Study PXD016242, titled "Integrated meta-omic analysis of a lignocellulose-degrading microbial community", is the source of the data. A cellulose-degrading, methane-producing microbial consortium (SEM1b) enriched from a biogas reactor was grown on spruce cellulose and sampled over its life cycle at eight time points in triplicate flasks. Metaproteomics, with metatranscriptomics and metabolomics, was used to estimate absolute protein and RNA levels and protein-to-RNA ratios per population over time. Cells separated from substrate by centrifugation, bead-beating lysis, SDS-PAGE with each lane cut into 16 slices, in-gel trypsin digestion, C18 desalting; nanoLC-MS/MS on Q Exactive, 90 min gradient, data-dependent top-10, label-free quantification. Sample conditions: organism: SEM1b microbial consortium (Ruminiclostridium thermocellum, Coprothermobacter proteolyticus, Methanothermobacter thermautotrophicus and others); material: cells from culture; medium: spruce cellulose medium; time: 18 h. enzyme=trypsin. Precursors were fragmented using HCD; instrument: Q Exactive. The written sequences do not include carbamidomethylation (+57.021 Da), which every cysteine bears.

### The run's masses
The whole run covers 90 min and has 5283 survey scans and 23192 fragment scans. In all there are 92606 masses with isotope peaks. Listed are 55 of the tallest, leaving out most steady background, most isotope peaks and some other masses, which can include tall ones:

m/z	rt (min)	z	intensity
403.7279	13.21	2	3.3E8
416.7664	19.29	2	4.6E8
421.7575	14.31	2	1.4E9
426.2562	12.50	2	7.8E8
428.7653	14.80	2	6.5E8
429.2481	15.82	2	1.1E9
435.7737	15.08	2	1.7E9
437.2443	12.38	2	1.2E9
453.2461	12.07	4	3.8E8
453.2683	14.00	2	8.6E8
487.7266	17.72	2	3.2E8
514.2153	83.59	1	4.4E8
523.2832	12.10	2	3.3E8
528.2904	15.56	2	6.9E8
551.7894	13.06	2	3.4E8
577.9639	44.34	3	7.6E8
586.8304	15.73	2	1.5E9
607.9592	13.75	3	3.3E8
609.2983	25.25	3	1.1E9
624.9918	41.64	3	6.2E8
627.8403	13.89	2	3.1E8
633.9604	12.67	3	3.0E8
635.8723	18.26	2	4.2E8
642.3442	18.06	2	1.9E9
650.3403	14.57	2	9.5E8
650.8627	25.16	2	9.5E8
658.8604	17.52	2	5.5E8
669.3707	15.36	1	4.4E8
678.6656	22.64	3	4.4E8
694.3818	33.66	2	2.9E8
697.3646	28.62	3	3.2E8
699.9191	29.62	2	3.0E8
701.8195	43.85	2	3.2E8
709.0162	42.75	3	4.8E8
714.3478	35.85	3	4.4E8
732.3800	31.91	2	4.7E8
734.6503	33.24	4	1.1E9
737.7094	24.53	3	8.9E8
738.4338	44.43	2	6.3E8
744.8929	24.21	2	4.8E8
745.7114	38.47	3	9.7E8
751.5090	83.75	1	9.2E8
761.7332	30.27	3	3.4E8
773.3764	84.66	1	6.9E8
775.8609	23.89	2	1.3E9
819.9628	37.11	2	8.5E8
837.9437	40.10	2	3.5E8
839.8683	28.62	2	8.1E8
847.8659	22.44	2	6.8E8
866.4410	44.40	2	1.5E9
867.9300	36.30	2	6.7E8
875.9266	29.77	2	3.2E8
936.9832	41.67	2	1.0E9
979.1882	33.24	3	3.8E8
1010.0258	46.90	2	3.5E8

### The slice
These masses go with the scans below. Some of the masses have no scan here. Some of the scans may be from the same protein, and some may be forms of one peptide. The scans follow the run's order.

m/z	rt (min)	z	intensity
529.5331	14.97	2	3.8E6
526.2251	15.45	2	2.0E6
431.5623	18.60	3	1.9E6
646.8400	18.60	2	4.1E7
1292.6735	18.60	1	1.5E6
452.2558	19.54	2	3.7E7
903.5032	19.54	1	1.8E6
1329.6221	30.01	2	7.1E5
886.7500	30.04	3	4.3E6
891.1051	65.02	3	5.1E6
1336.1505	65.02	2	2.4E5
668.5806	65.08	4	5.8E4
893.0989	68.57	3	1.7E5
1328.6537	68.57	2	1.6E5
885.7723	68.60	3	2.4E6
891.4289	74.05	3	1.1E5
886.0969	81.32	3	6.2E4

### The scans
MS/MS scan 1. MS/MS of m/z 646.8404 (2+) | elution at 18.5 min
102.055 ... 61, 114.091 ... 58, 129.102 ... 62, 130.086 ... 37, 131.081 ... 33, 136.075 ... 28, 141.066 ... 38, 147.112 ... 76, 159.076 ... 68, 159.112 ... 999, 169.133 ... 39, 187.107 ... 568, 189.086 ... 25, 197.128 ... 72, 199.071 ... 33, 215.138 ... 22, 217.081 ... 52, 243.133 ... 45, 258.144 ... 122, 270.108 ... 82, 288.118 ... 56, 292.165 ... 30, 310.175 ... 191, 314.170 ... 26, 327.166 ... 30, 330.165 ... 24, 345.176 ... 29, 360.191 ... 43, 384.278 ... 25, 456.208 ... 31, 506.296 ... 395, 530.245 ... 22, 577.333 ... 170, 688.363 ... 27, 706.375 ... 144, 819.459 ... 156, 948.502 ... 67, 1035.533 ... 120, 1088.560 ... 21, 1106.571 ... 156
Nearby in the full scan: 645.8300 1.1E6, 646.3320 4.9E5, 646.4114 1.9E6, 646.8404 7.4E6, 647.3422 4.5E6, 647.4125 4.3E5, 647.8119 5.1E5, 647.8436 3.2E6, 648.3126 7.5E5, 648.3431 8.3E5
Identified fragments: 147.112 [y1], 310.175 [y2], 506.296 [y4], 577.333 [y5], 706.375 [y6], 819.459 [y7], 948.502 [y8], 1035.533 [y9], 1106.571 [y10], 187.107 [b2], 258.144 [b3], 345.176 [b4], 129.102 [y1-H2O], 130.086 [y1-NH3], 292.165 [y2-H2O], 688.363 [y6-H2O], 1088.560 [y10-H2O], 327.166 [b4-H2O], 456.208 [b5-H2O], 159.112 [a2], 131.081 [internal-AS-CO], 141.066 [internal-AS-H2O], 159.076 [internal-AS], 169.133 [internal-PV-CO], 189.086 [internal-SE-CO], 197.128 [internal-PV], 199.071 [internal-SE-H2O], 215.138 [internal-EL-CO], 217.081 [internal-SE], 243.133 [internal-EL], 270.108 [internal-ASE-H2O], 288.118 [internal-ASE], 314.170 [internal-LEA], 330.165 [internal-SEL], 360.191 [internal-PVY], 102.055 [immonium E], 136.075 [immonium Y]
Candidate sequences:
#1 SVASELEAPVYK, 0.99
Protein: Trigger factor (tig, B5Y8Q5, Coprothermobacter proteolyticus)

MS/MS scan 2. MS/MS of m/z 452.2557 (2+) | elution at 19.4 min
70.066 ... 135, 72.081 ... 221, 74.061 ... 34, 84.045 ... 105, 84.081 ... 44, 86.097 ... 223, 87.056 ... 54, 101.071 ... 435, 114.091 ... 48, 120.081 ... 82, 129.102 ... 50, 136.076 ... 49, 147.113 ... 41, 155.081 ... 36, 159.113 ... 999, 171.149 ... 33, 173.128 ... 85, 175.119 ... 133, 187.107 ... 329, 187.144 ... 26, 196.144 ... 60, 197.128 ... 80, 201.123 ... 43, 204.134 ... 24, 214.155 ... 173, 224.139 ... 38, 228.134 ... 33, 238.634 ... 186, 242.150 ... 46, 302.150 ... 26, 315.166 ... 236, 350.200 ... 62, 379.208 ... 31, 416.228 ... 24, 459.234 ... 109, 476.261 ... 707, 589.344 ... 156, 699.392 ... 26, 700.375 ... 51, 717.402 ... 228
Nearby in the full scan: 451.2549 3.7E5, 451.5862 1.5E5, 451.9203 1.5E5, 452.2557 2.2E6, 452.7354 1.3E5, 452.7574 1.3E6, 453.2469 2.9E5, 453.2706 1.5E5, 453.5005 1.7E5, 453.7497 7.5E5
Identified fragments: 175.119 [y1], 379.208 [y3], 476.261 [y4], 238.634 [y4 2+], 589.344 [y5], 717.402 [y6], 187.107 [b2], 315.166 [b3], 459.234 [y4-NH3], 700.375 [y6-NH3], 159.113 [a2], 155.081 [internal-PG], 214.155 [internal-QI-CO], 228.134 [internal-VQ], 242.150 [internal-QI], 302.150 [internal-PGF], 70.066 [immonium P], 72.081 [immonium V], 84.045 [immonium Q-NH3], 86.097 [immonium L/I], 101.071 [immonium Q], 120.081 [immonium F]
Candidate sequences:
#1 SVQIPGFR, 0.99
Protein: Trigger factor (tig, B5Y8Q5, Coprothermobacter proteolyticus)

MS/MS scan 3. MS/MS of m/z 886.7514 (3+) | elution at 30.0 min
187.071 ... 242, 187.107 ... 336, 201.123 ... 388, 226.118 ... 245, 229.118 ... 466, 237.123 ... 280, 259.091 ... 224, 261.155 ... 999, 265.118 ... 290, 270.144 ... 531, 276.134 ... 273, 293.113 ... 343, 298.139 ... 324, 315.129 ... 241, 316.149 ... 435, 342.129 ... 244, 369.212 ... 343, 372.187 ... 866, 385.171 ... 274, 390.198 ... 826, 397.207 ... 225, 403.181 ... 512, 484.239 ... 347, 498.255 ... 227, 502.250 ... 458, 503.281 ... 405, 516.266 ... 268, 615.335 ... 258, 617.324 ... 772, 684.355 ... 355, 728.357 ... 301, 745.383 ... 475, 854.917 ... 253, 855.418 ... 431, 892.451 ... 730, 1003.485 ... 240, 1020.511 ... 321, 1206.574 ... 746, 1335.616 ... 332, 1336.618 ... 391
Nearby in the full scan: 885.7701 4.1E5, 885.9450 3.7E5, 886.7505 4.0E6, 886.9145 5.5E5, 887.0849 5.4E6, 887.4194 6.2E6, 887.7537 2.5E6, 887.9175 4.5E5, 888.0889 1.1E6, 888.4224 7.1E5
Identified fragments: 261.155 [y2], 390.198 [y3], 503.281 [y4], 617.324 [y5], 745.383 [y6], 892.451 [y7], 1020.511 [y8], 1206.574 [y10], 1335.616 [y11], 201.123 [b2], 516.266 [b5], 615.335 [b6], 372.187 [y3-H2O], 728.357 [y6-NH3], 1003.485 [y8-NH3], 502.250 [y8-NH3 2+], 270.144 [b3-H2O], 369.212 [b4-H2O], 498.255 [b5-H2O], 684.355 [b7-H2O], 187.071 [internal-EG], 187.107 [internal-SV], 229.118 [internal-VE], 237.123 [internal-TY-CO], 259.091 [internal-EE], 265.118 [internal-TY], 276.134 [internal-QF], 293.113 [internal-YE], 298.139 [internal-SVE-H2O], 315.129 [internal-GEQ], 316.149 [internal-SVE], 403.181 [internal-SSVE], 1336.618 [y11 isotope]
Candidate sequences:
#1 ISSVEVSVEETYEGEQFQNIENK, 0.99
Protein: Trigger factor (tig, B5Y8Q5, Coprothermobacter proteolyticus)

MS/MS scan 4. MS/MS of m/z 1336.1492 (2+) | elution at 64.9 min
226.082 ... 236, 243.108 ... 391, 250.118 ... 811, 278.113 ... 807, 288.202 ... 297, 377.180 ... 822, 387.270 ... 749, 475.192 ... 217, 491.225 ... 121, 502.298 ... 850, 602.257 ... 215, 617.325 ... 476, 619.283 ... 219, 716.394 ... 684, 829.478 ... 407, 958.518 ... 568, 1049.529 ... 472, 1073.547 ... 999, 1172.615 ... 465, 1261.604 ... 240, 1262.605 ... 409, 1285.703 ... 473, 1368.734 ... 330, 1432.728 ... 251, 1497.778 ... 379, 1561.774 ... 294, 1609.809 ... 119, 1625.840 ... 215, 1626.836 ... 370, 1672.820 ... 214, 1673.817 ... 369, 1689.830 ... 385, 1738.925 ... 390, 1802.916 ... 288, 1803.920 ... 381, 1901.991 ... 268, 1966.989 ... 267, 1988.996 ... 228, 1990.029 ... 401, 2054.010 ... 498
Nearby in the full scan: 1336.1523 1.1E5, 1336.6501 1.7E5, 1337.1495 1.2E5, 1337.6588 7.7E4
Identified fragments: 288.202 [y2], 387.270 [y3], 502.298 [y4], 617.325 [y5], 716.394 [y6], 829.478 [y7], 958.518 [y8], 1073.547 [y9], 1172.615 [y10], 1285.703 [y11], 1432.728 [y12], 1561.774 [y13], 1689.830 [y14], 1802.916 [y15], 278.113 [b2], 377.180 [b3], 491.225 [b4], 619.283 [b5], 1368.734 [y12-CH4SO], 1497.778 [y13-CH4SO], 1625.840 [y14-CH4SO], 1672.820 [y14-NH3], 1738.925 [y15-CH4SO], 1901.991 [y16-CH4SO], 602.257 [b5-NH3], 250.118 [a2], 243.108 [internal-NQ], 1626.836 [y14-CH4SO isotope], 1673.817 [y14-NH3 isotope], 1803.920 [y15 isotope]
Candidate sequences:
#1 NYVNQSYLQEM[+15.9949]LVDEIVDDVLR, 0.99
Protein: Trigger factor (tig, B5Y8Q5, Coprothermobacter proteolyticus)

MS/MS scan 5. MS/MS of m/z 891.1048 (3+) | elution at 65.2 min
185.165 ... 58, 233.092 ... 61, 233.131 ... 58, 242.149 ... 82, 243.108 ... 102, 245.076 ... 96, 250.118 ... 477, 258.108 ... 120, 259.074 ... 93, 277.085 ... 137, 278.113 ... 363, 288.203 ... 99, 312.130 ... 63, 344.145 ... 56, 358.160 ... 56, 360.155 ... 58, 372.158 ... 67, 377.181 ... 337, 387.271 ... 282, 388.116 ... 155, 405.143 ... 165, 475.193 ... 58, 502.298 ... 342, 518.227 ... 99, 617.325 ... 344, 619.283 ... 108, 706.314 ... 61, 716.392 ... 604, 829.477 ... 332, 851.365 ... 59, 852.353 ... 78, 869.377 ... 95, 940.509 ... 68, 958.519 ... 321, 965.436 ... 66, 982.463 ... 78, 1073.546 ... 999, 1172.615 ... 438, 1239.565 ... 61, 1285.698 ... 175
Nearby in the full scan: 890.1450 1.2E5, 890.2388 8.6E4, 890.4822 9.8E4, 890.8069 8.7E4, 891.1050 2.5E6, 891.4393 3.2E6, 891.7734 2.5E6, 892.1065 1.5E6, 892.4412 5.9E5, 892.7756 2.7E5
Same neutral mass as scan 4, at another charge and at about the same time. Shared peaks include scan 4's y4, y5, y6, y7, y8, y9, y10 and y11.
Identified fragments: 288.203 [y2], 387.271 [y3], 502.298 [y4], 617.325 [y5], 716.392 [y6], 829.477 [y7], 958.519 [y8], 1073.546 [y9], 1172.615 [y10], 1285.698 [y11], 278.113 [b2], 377.181 [b3], 619.283 [b5], 706.314 [b6], 869.377 [b7], 982.463 [b8], 1239.565 [b10], 940.509 [y8-H2O], 360.155 [b3-NH3], 851.365 [b7-H2O], 852.353 [b7-NH3], 965.436 [b8-NH3], 250.118 [a2], 242.149 [internal-LQ], 243.108 [internal-NQ], 245.076 [internal-DE], 258.108 [internal-QE], 259.074 [internal-EM[+15.9949]-H2O], 277.085 [internal-EM[+15.9949]], 344.145 [internal-VDE], 358.160 [internal-DEI], 405.143 [internal-QEM[+15.9949]], 518.227 [internal-LQEM[+15.9949]]
Candidate sequences:
#1 NYVNQSYLQEM[+15.9949]LVDEIVDDVLR, 0.99
Protein: Trigger factor (tig, B5Y8Q5, Coprothermobacter proteolyticus)

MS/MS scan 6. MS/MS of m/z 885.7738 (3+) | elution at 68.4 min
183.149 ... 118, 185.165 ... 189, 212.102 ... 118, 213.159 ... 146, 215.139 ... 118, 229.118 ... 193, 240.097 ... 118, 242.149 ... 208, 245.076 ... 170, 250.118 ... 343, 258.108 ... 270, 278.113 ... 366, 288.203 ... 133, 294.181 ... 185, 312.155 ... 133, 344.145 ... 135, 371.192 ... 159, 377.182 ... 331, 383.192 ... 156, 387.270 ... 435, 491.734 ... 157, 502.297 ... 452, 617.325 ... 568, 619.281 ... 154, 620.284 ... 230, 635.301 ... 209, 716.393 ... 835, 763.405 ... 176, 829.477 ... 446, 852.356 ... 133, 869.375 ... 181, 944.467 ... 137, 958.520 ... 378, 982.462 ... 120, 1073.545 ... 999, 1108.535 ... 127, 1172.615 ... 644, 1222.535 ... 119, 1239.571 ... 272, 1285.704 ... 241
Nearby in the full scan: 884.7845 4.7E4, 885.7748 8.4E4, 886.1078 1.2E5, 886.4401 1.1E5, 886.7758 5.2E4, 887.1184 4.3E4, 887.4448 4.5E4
Against scan 4, this peptide measures about 15.98 Da lighter. The peaks in common include scan 4's y4, y5, y6, y7, y8, y9, y10 and y11.
Identified fragments: 288.203 [y2], 387.270 [y3], 502.297 [y4], 617.325 [y5], 716.393 [y6], 829.477 [y7], 958.520 [y8], 1073.545 [y9], 1172.615 [y10], 1285.704 [y11], 278.113 [b2], 377.182 [b3], 619.281 [b5], 869.375 [b7], 982.462 [b8], 1239.571 [b10], 852.356 [b7-NH3], 1222.535 [b10-NH3], 250.118 [a2], 185.165 [internal-LV-CO], 213.159 [internal-LV], 240.097 [internal-QE-H2O], 242.149 [internal-LQ], 245.076 [internal-DE], 258.108 [internal-QE], 344.145 [internal-VDE], 371.192 [internal-LQE]
Candidate sequences:
#1 NYVNQSYLQEMLVDEIVDDVLR, 0.99
Protein: Trigger factor (tig, B5Y8Q5, Coprothermobacter proteolyticus)

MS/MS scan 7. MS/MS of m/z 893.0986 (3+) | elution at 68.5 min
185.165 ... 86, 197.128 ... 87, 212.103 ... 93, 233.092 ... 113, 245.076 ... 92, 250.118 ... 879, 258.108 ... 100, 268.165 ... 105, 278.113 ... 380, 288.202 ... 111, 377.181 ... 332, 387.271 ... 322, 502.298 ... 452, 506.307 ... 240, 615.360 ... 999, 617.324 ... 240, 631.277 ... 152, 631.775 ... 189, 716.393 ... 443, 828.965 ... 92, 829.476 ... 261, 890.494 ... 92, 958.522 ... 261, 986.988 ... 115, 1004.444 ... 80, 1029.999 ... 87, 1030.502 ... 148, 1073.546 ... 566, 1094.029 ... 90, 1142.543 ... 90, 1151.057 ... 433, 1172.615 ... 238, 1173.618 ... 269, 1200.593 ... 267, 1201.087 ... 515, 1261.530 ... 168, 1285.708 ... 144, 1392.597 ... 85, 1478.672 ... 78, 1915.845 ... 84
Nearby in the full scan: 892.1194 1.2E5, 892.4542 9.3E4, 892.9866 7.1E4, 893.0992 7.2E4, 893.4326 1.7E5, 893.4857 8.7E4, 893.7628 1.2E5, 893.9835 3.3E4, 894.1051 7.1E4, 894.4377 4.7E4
Compared with scan 6, the neutral mass is about 21.97 Da heavier. Shared peaks include that scan's y4, y5, y6, y7, y8, y9, y10 and y11.
Identified fragments: 288.202 [y2], 387.271 [y3], 502.298 [y4], 617.324 [y5], 716.393 [y6], 829.476 [y7], 958.522 [y8], 1073.546 [y9], 1172.615 [y10], 1285.708 [y11], 1029.999 [y17 2+], 1094.029 [y18 2+], 1151.057 [y19 2+], 1200.593 [y20 2+], 278.113 [b2], 377.181 [b3], 1392.597 [b11], 1142.543 [y19-NH3 2+], 250.118 [a2], 245.076 [internal-DE], 1030.502 [y17 2+ isotope], 1173.618 [y10 isotope], 1201.087 [y20 2+ isotope]
Candidate sequences:
#1 NYVNQSYLQEMLVDEIVDDVLR and a sodium ion in place of a proton (+21.982 Da), position not fixed by the fragments, 0.90
Protein: Trigger factor (tig, B5Y8Q5, Coprothermobacter proteolyticus)

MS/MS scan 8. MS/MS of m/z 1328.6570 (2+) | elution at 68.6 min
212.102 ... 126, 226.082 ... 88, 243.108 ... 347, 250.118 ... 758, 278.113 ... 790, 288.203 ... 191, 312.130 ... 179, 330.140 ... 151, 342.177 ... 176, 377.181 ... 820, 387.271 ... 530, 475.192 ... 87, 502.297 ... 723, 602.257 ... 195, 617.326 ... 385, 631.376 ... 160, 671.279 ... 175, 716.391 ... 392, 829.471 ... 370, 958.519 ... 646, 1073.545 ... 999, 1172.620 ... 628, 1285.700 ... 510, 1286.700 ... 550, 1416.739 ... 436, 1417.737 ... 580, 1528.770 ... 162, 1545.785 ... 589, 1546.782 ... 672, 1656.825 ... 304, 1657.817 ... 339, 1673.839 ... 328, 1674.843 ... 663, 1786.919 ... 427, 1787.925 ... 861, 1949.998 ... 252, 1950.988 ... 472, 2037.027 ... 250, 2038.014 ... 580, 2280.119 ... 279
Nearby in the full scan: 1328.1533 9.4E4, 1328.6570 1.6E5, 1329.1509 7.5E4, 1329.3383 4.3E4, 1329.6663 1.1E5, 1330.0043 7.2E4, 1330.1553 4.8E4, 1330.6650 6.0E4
Identified fragments: 288.203 [y2], 387.271 [y3], 502.297 [y4], 617.326 [y5], 716.391 [y6], 829.471 [y7], 958.519 [y8], 1073.545 [y9], 1172.620 [y10], 1285.700 [y11], 1416.739 [y12], 1545.785 [y13], 1673.839 [y14], 1786.919 [y15], 1949.998 [y16], 2037.027 [y17], 278.113 [b2], 377.181 [b3], 1656.825 [y14-NH3], 602.257 [b5-NH3], 250.118 [a2], 243.108 [internal-NQ], 312.130 [internal-NQS-H2O], 330.140 [internal-NQS], 342.177 [internal-VNQ], 1286.700 [y11 isotope], 1417.737 [y12 isotope], 1546.782 [y13 isotope], 1657.817 [y14-NH3 isotope], 1674.843 [y14 isotope], 1787.925 [y15 isotope], 1950.988 [y16 isotope], 2038.014 [y17 isotope]
Candidate sequences:
#1 NYVNQSYLQEMLVDEIVDDVLR selected as M+1, 0.95
Protein: Trigger factor (tig, B5Y8Q5, Coprothermobacter proteolyticus)

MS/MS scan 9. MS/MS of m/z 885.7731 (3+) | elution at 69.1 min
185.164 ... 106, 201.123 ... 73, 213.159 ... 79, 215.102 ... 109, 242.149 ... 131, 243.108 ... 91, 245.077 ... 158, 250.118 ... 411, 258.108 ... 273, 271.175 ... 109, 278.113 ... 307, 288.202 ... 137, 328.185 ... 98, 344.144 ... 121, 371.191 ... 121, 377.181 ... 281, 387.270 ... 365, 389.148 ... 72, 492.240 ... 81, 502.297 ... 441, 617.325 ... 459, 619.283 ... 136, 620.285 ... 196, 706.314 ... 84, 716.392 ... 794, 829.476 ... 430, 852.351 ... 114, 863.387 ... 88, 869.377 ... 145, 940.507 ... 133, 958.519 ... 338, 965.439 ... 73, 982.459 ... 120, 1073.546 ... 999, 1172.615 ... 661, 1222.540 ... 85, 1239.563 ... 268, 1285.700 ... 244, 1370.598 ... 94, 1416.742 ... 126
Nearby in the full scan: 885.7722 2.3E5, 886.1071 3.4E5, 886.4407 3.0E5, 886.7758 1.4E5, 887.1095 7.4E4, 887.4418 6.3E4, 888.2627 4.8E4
Same precursor as scan 6. Recurring here: that scan's y4, y5, y6, y7, y8, y9, y10 and y11.
Identified fragments: 288.202 [y2], 387.270 [y3], 502.297 [y4], 617.325 [y5], 716.392 [y6], 829.476 [y7], 958.519 [y8], 1073.546 [y9], 1172.615 [y10], 1285.700 [y11], 1416.742 [y12], 278.113 [b2], 377.181 [b3], 619.283 [b5], 706.314 [b6], 869.377 [b7], 982.459 [b8], 1239.563 [b10], 1370.598 [b11], 271.175 [y2-NH3], 940.507 [y8-H2O], 852.351 [b7-NH3], 965.439 [b8-NH3], 1222.540 [b10-NH3], 250.118 [a2], 185.164 [internal-LV-CO], 213.159 [internal-LV], 215.102 [internal-VD], 242.149 [internal-LQ], 243.108 [internal-NQ], 245.077 [internal-DE], 258.108 [internal-QE], 328.185 [internal-LVD], 344.144 [internal-VDE], 371.191 [internal-LQE], 389.148 [internal-QEM]
Candidate sequences:
#1 NYVNQSYLQEMLVDEIVDDVLR, 0.99
Protein: Trigger factor (tig, B5Y8Q5, Coprothermobacter proteolyticus)

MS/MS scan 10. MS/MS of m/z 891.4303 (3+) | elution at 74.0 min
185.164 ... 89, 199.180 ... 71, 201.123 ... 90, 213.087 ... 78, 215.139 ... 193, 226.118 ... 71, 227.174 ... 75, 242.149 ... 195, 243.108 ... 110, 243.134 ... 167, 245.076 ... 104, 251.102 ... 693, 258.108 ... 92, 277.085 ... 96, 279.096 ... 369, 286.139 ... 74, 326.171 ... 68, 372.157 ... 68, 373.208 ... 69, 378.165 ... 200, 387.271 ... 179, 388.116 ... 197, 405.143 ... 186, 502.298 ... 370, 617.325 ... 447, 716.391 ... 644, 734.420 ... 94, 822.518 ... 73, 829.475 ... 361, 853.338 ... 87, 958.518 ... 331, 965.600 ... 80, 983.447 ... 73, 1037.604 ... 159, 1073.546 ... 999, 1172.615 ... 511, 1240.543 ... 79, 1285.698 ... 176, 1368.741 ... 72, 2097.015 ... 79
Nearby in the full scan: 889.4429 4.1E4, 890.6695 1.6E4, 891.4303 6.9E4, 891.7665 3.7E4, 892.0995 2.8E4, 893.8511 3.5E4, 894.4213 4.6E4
Compared with scan 5, the neutral mass is about 0.98 Da heavier. Shared peaks include that scan's y4, y5, y6, y7, y8, y9, y10 and y11. Shifted by that mass: scan 5's b2 to 279.096, b3 to 378.165, b8 to 983.447, b10 to 1240.543.
Identified fragments: 387.271 [y3], 502.298 [y4], 617.325 [y5], 716.391 [y6], 829.475 [y7], 958.518 [y8], 1073.546 [y9], 1172.615 [y10], 1285.698 [y11], 279.096 [b2], 378.165 [b3], 983.447 [b8], 1240.543 [b10], 1368.741 [y12-CH4SO], 853.338 [b7-NH3], 251.102 [a2], 215.139 [internal-EI-CO], 242.149 [internal-LQ], 243.108 [internal-NQ], 243.134 [internal-EI], 245.076 [internal-DE], 258.108 [internal-QE], 277.085 [internal-EM[+15.9949]], 405.143 [internal-QEM[+15.9949]]
Candidate sequences:
#1 N[+0.9840]YVNQSYLQEM[+15.9949]LVDEIVDDVLR, 0.95
Protein: Trigger factor (tig, B5Y8Q5, Coprothermobacter proteolyticus)

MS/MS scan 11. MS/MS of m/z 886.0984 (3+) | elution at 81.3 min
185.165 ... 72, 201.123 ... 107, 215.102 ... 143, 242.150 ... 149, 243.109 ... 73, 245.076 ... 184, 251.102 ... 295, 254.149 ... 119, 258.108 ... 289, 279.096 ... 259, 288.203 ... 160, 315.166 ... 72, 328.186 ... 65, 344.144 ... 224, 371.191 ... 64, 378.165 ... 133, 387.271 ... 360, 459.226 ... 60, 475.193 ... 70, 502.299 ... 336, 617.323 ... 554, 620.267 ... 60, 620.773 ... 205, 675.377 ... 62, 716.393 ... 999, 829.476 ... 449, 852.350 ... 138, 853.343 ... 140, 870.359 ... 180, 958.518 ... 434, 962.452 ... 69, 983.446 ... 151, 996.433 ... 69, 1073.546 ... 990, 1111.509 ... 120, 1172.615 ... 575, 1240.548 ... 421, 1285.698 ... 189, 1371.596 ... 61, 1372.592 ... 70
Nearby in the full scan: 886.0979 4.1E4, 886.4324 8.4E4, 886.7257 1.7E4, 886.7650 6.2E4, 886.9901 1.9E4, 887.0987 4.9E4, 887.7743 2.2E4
Compared with scan 6, the neutral mass is about 0.97 Da heavier. Recurring here: that scan's y4, y5, y6, y7, y8, y9, y10 and y11. Moved by the same mass: scan 6's b3 to 378.165, b5 to 620.267, b7 to 870.359, b8 to 983.446, b10 to 1240.548.
Identified fragments: 288.203 [y2], 387.271 [y3], 502.299 [y4], 617.323 [y5], 716.393 [y6], 829.476 [y7], 958.518 [y8], 1073.546 [y9], 1172.615 [y10], 1285.698 [y11], 279.096 [b2], 378.165 [b3], 620.267 [b5], 870.359 [b7], 983.446 [b8], 1111.509 [b9], 1240.548 [b10], 1371.596 [b11], 852.350 [b7-H2O], 853.343 [b7-NH3], 251.102 [a2], 215.102 [internal-VD], 242.150 [internal-LQ], 243.109 [internal-NQ], 245.076 [internal-DE], 258.108 [internal-QE], 328.186 [internal-LVD], 344.144 [internal-VDE], 371.191 [internal-LQE], 459.226 [internal-MLVD], 1372.592 [b11 isotope]
Candidate sequences:
#1 N[+0.9840]YVNQSYLQEMLVDEIVDDVLR, 0.98
Protein: Trigger factor (tig, B5Y8Q5, Coprothermobacter proteolyticus)

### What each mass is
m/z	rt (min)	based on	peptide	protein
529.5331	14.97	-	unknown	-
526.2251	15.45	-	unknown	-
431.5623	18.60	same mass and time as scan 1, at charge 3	SVASELEAPVYK	tig
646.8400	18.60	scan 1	SVASELEAPVYK	tig
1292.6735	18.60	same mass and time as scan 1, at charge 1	SVASELEAPVYK	tig
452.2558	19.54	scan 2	SVQIPGFR	tig
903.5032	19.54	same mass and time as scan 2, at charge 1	SVQIPGFR	tig
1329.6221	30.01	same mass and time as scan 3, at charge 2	ISSVEVSVEETYEGEQFQNIENK	tig
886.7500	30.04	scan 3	ISSVEVSVEETYEGEQFQNIENK	tig
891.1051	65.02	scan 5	NYVNQSYLQEM[+15.9949]LVDEIVDDVLR	tig
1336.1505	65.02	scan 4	NYVNQSYLQEM[+15.9949]LVDEIVDDVLR	tig
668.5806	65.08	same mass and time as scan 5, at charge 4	NYVNQSYLQEM[+15.9949]LVDEIVDDVLR	tig
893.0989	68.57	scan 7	NYVNQSYLQEMLVDEIVDDVLR + a sodium ion in place of a proton (+21.982 Da) (site open)	tig
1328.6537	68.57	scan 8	NYVNQSYLQEMLVDEIVDDVLR selected as M+1	tig
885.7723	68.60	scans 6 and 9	NYVNQSYLQEMLVDEIVDDVLR	tig
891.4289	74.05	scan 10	N[+0.9840]YVNQSYLQEM[+15.9949]LVDEIVDDVLR	tig
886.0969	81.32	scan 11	N[+0.9840]YVNQSYLQEMLVDEIVDDVLR	tig

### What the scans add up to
- Scans 1, 2, 3, 4, 5, 6, 7, 8, 9, 10 and 11: 4 peptides of Trigger factor (tig, B5Y8Q5, Coprothermobacter proteolyticus). These scans cover residues 6-28, 36-43 and 54-87 of its 399 residues.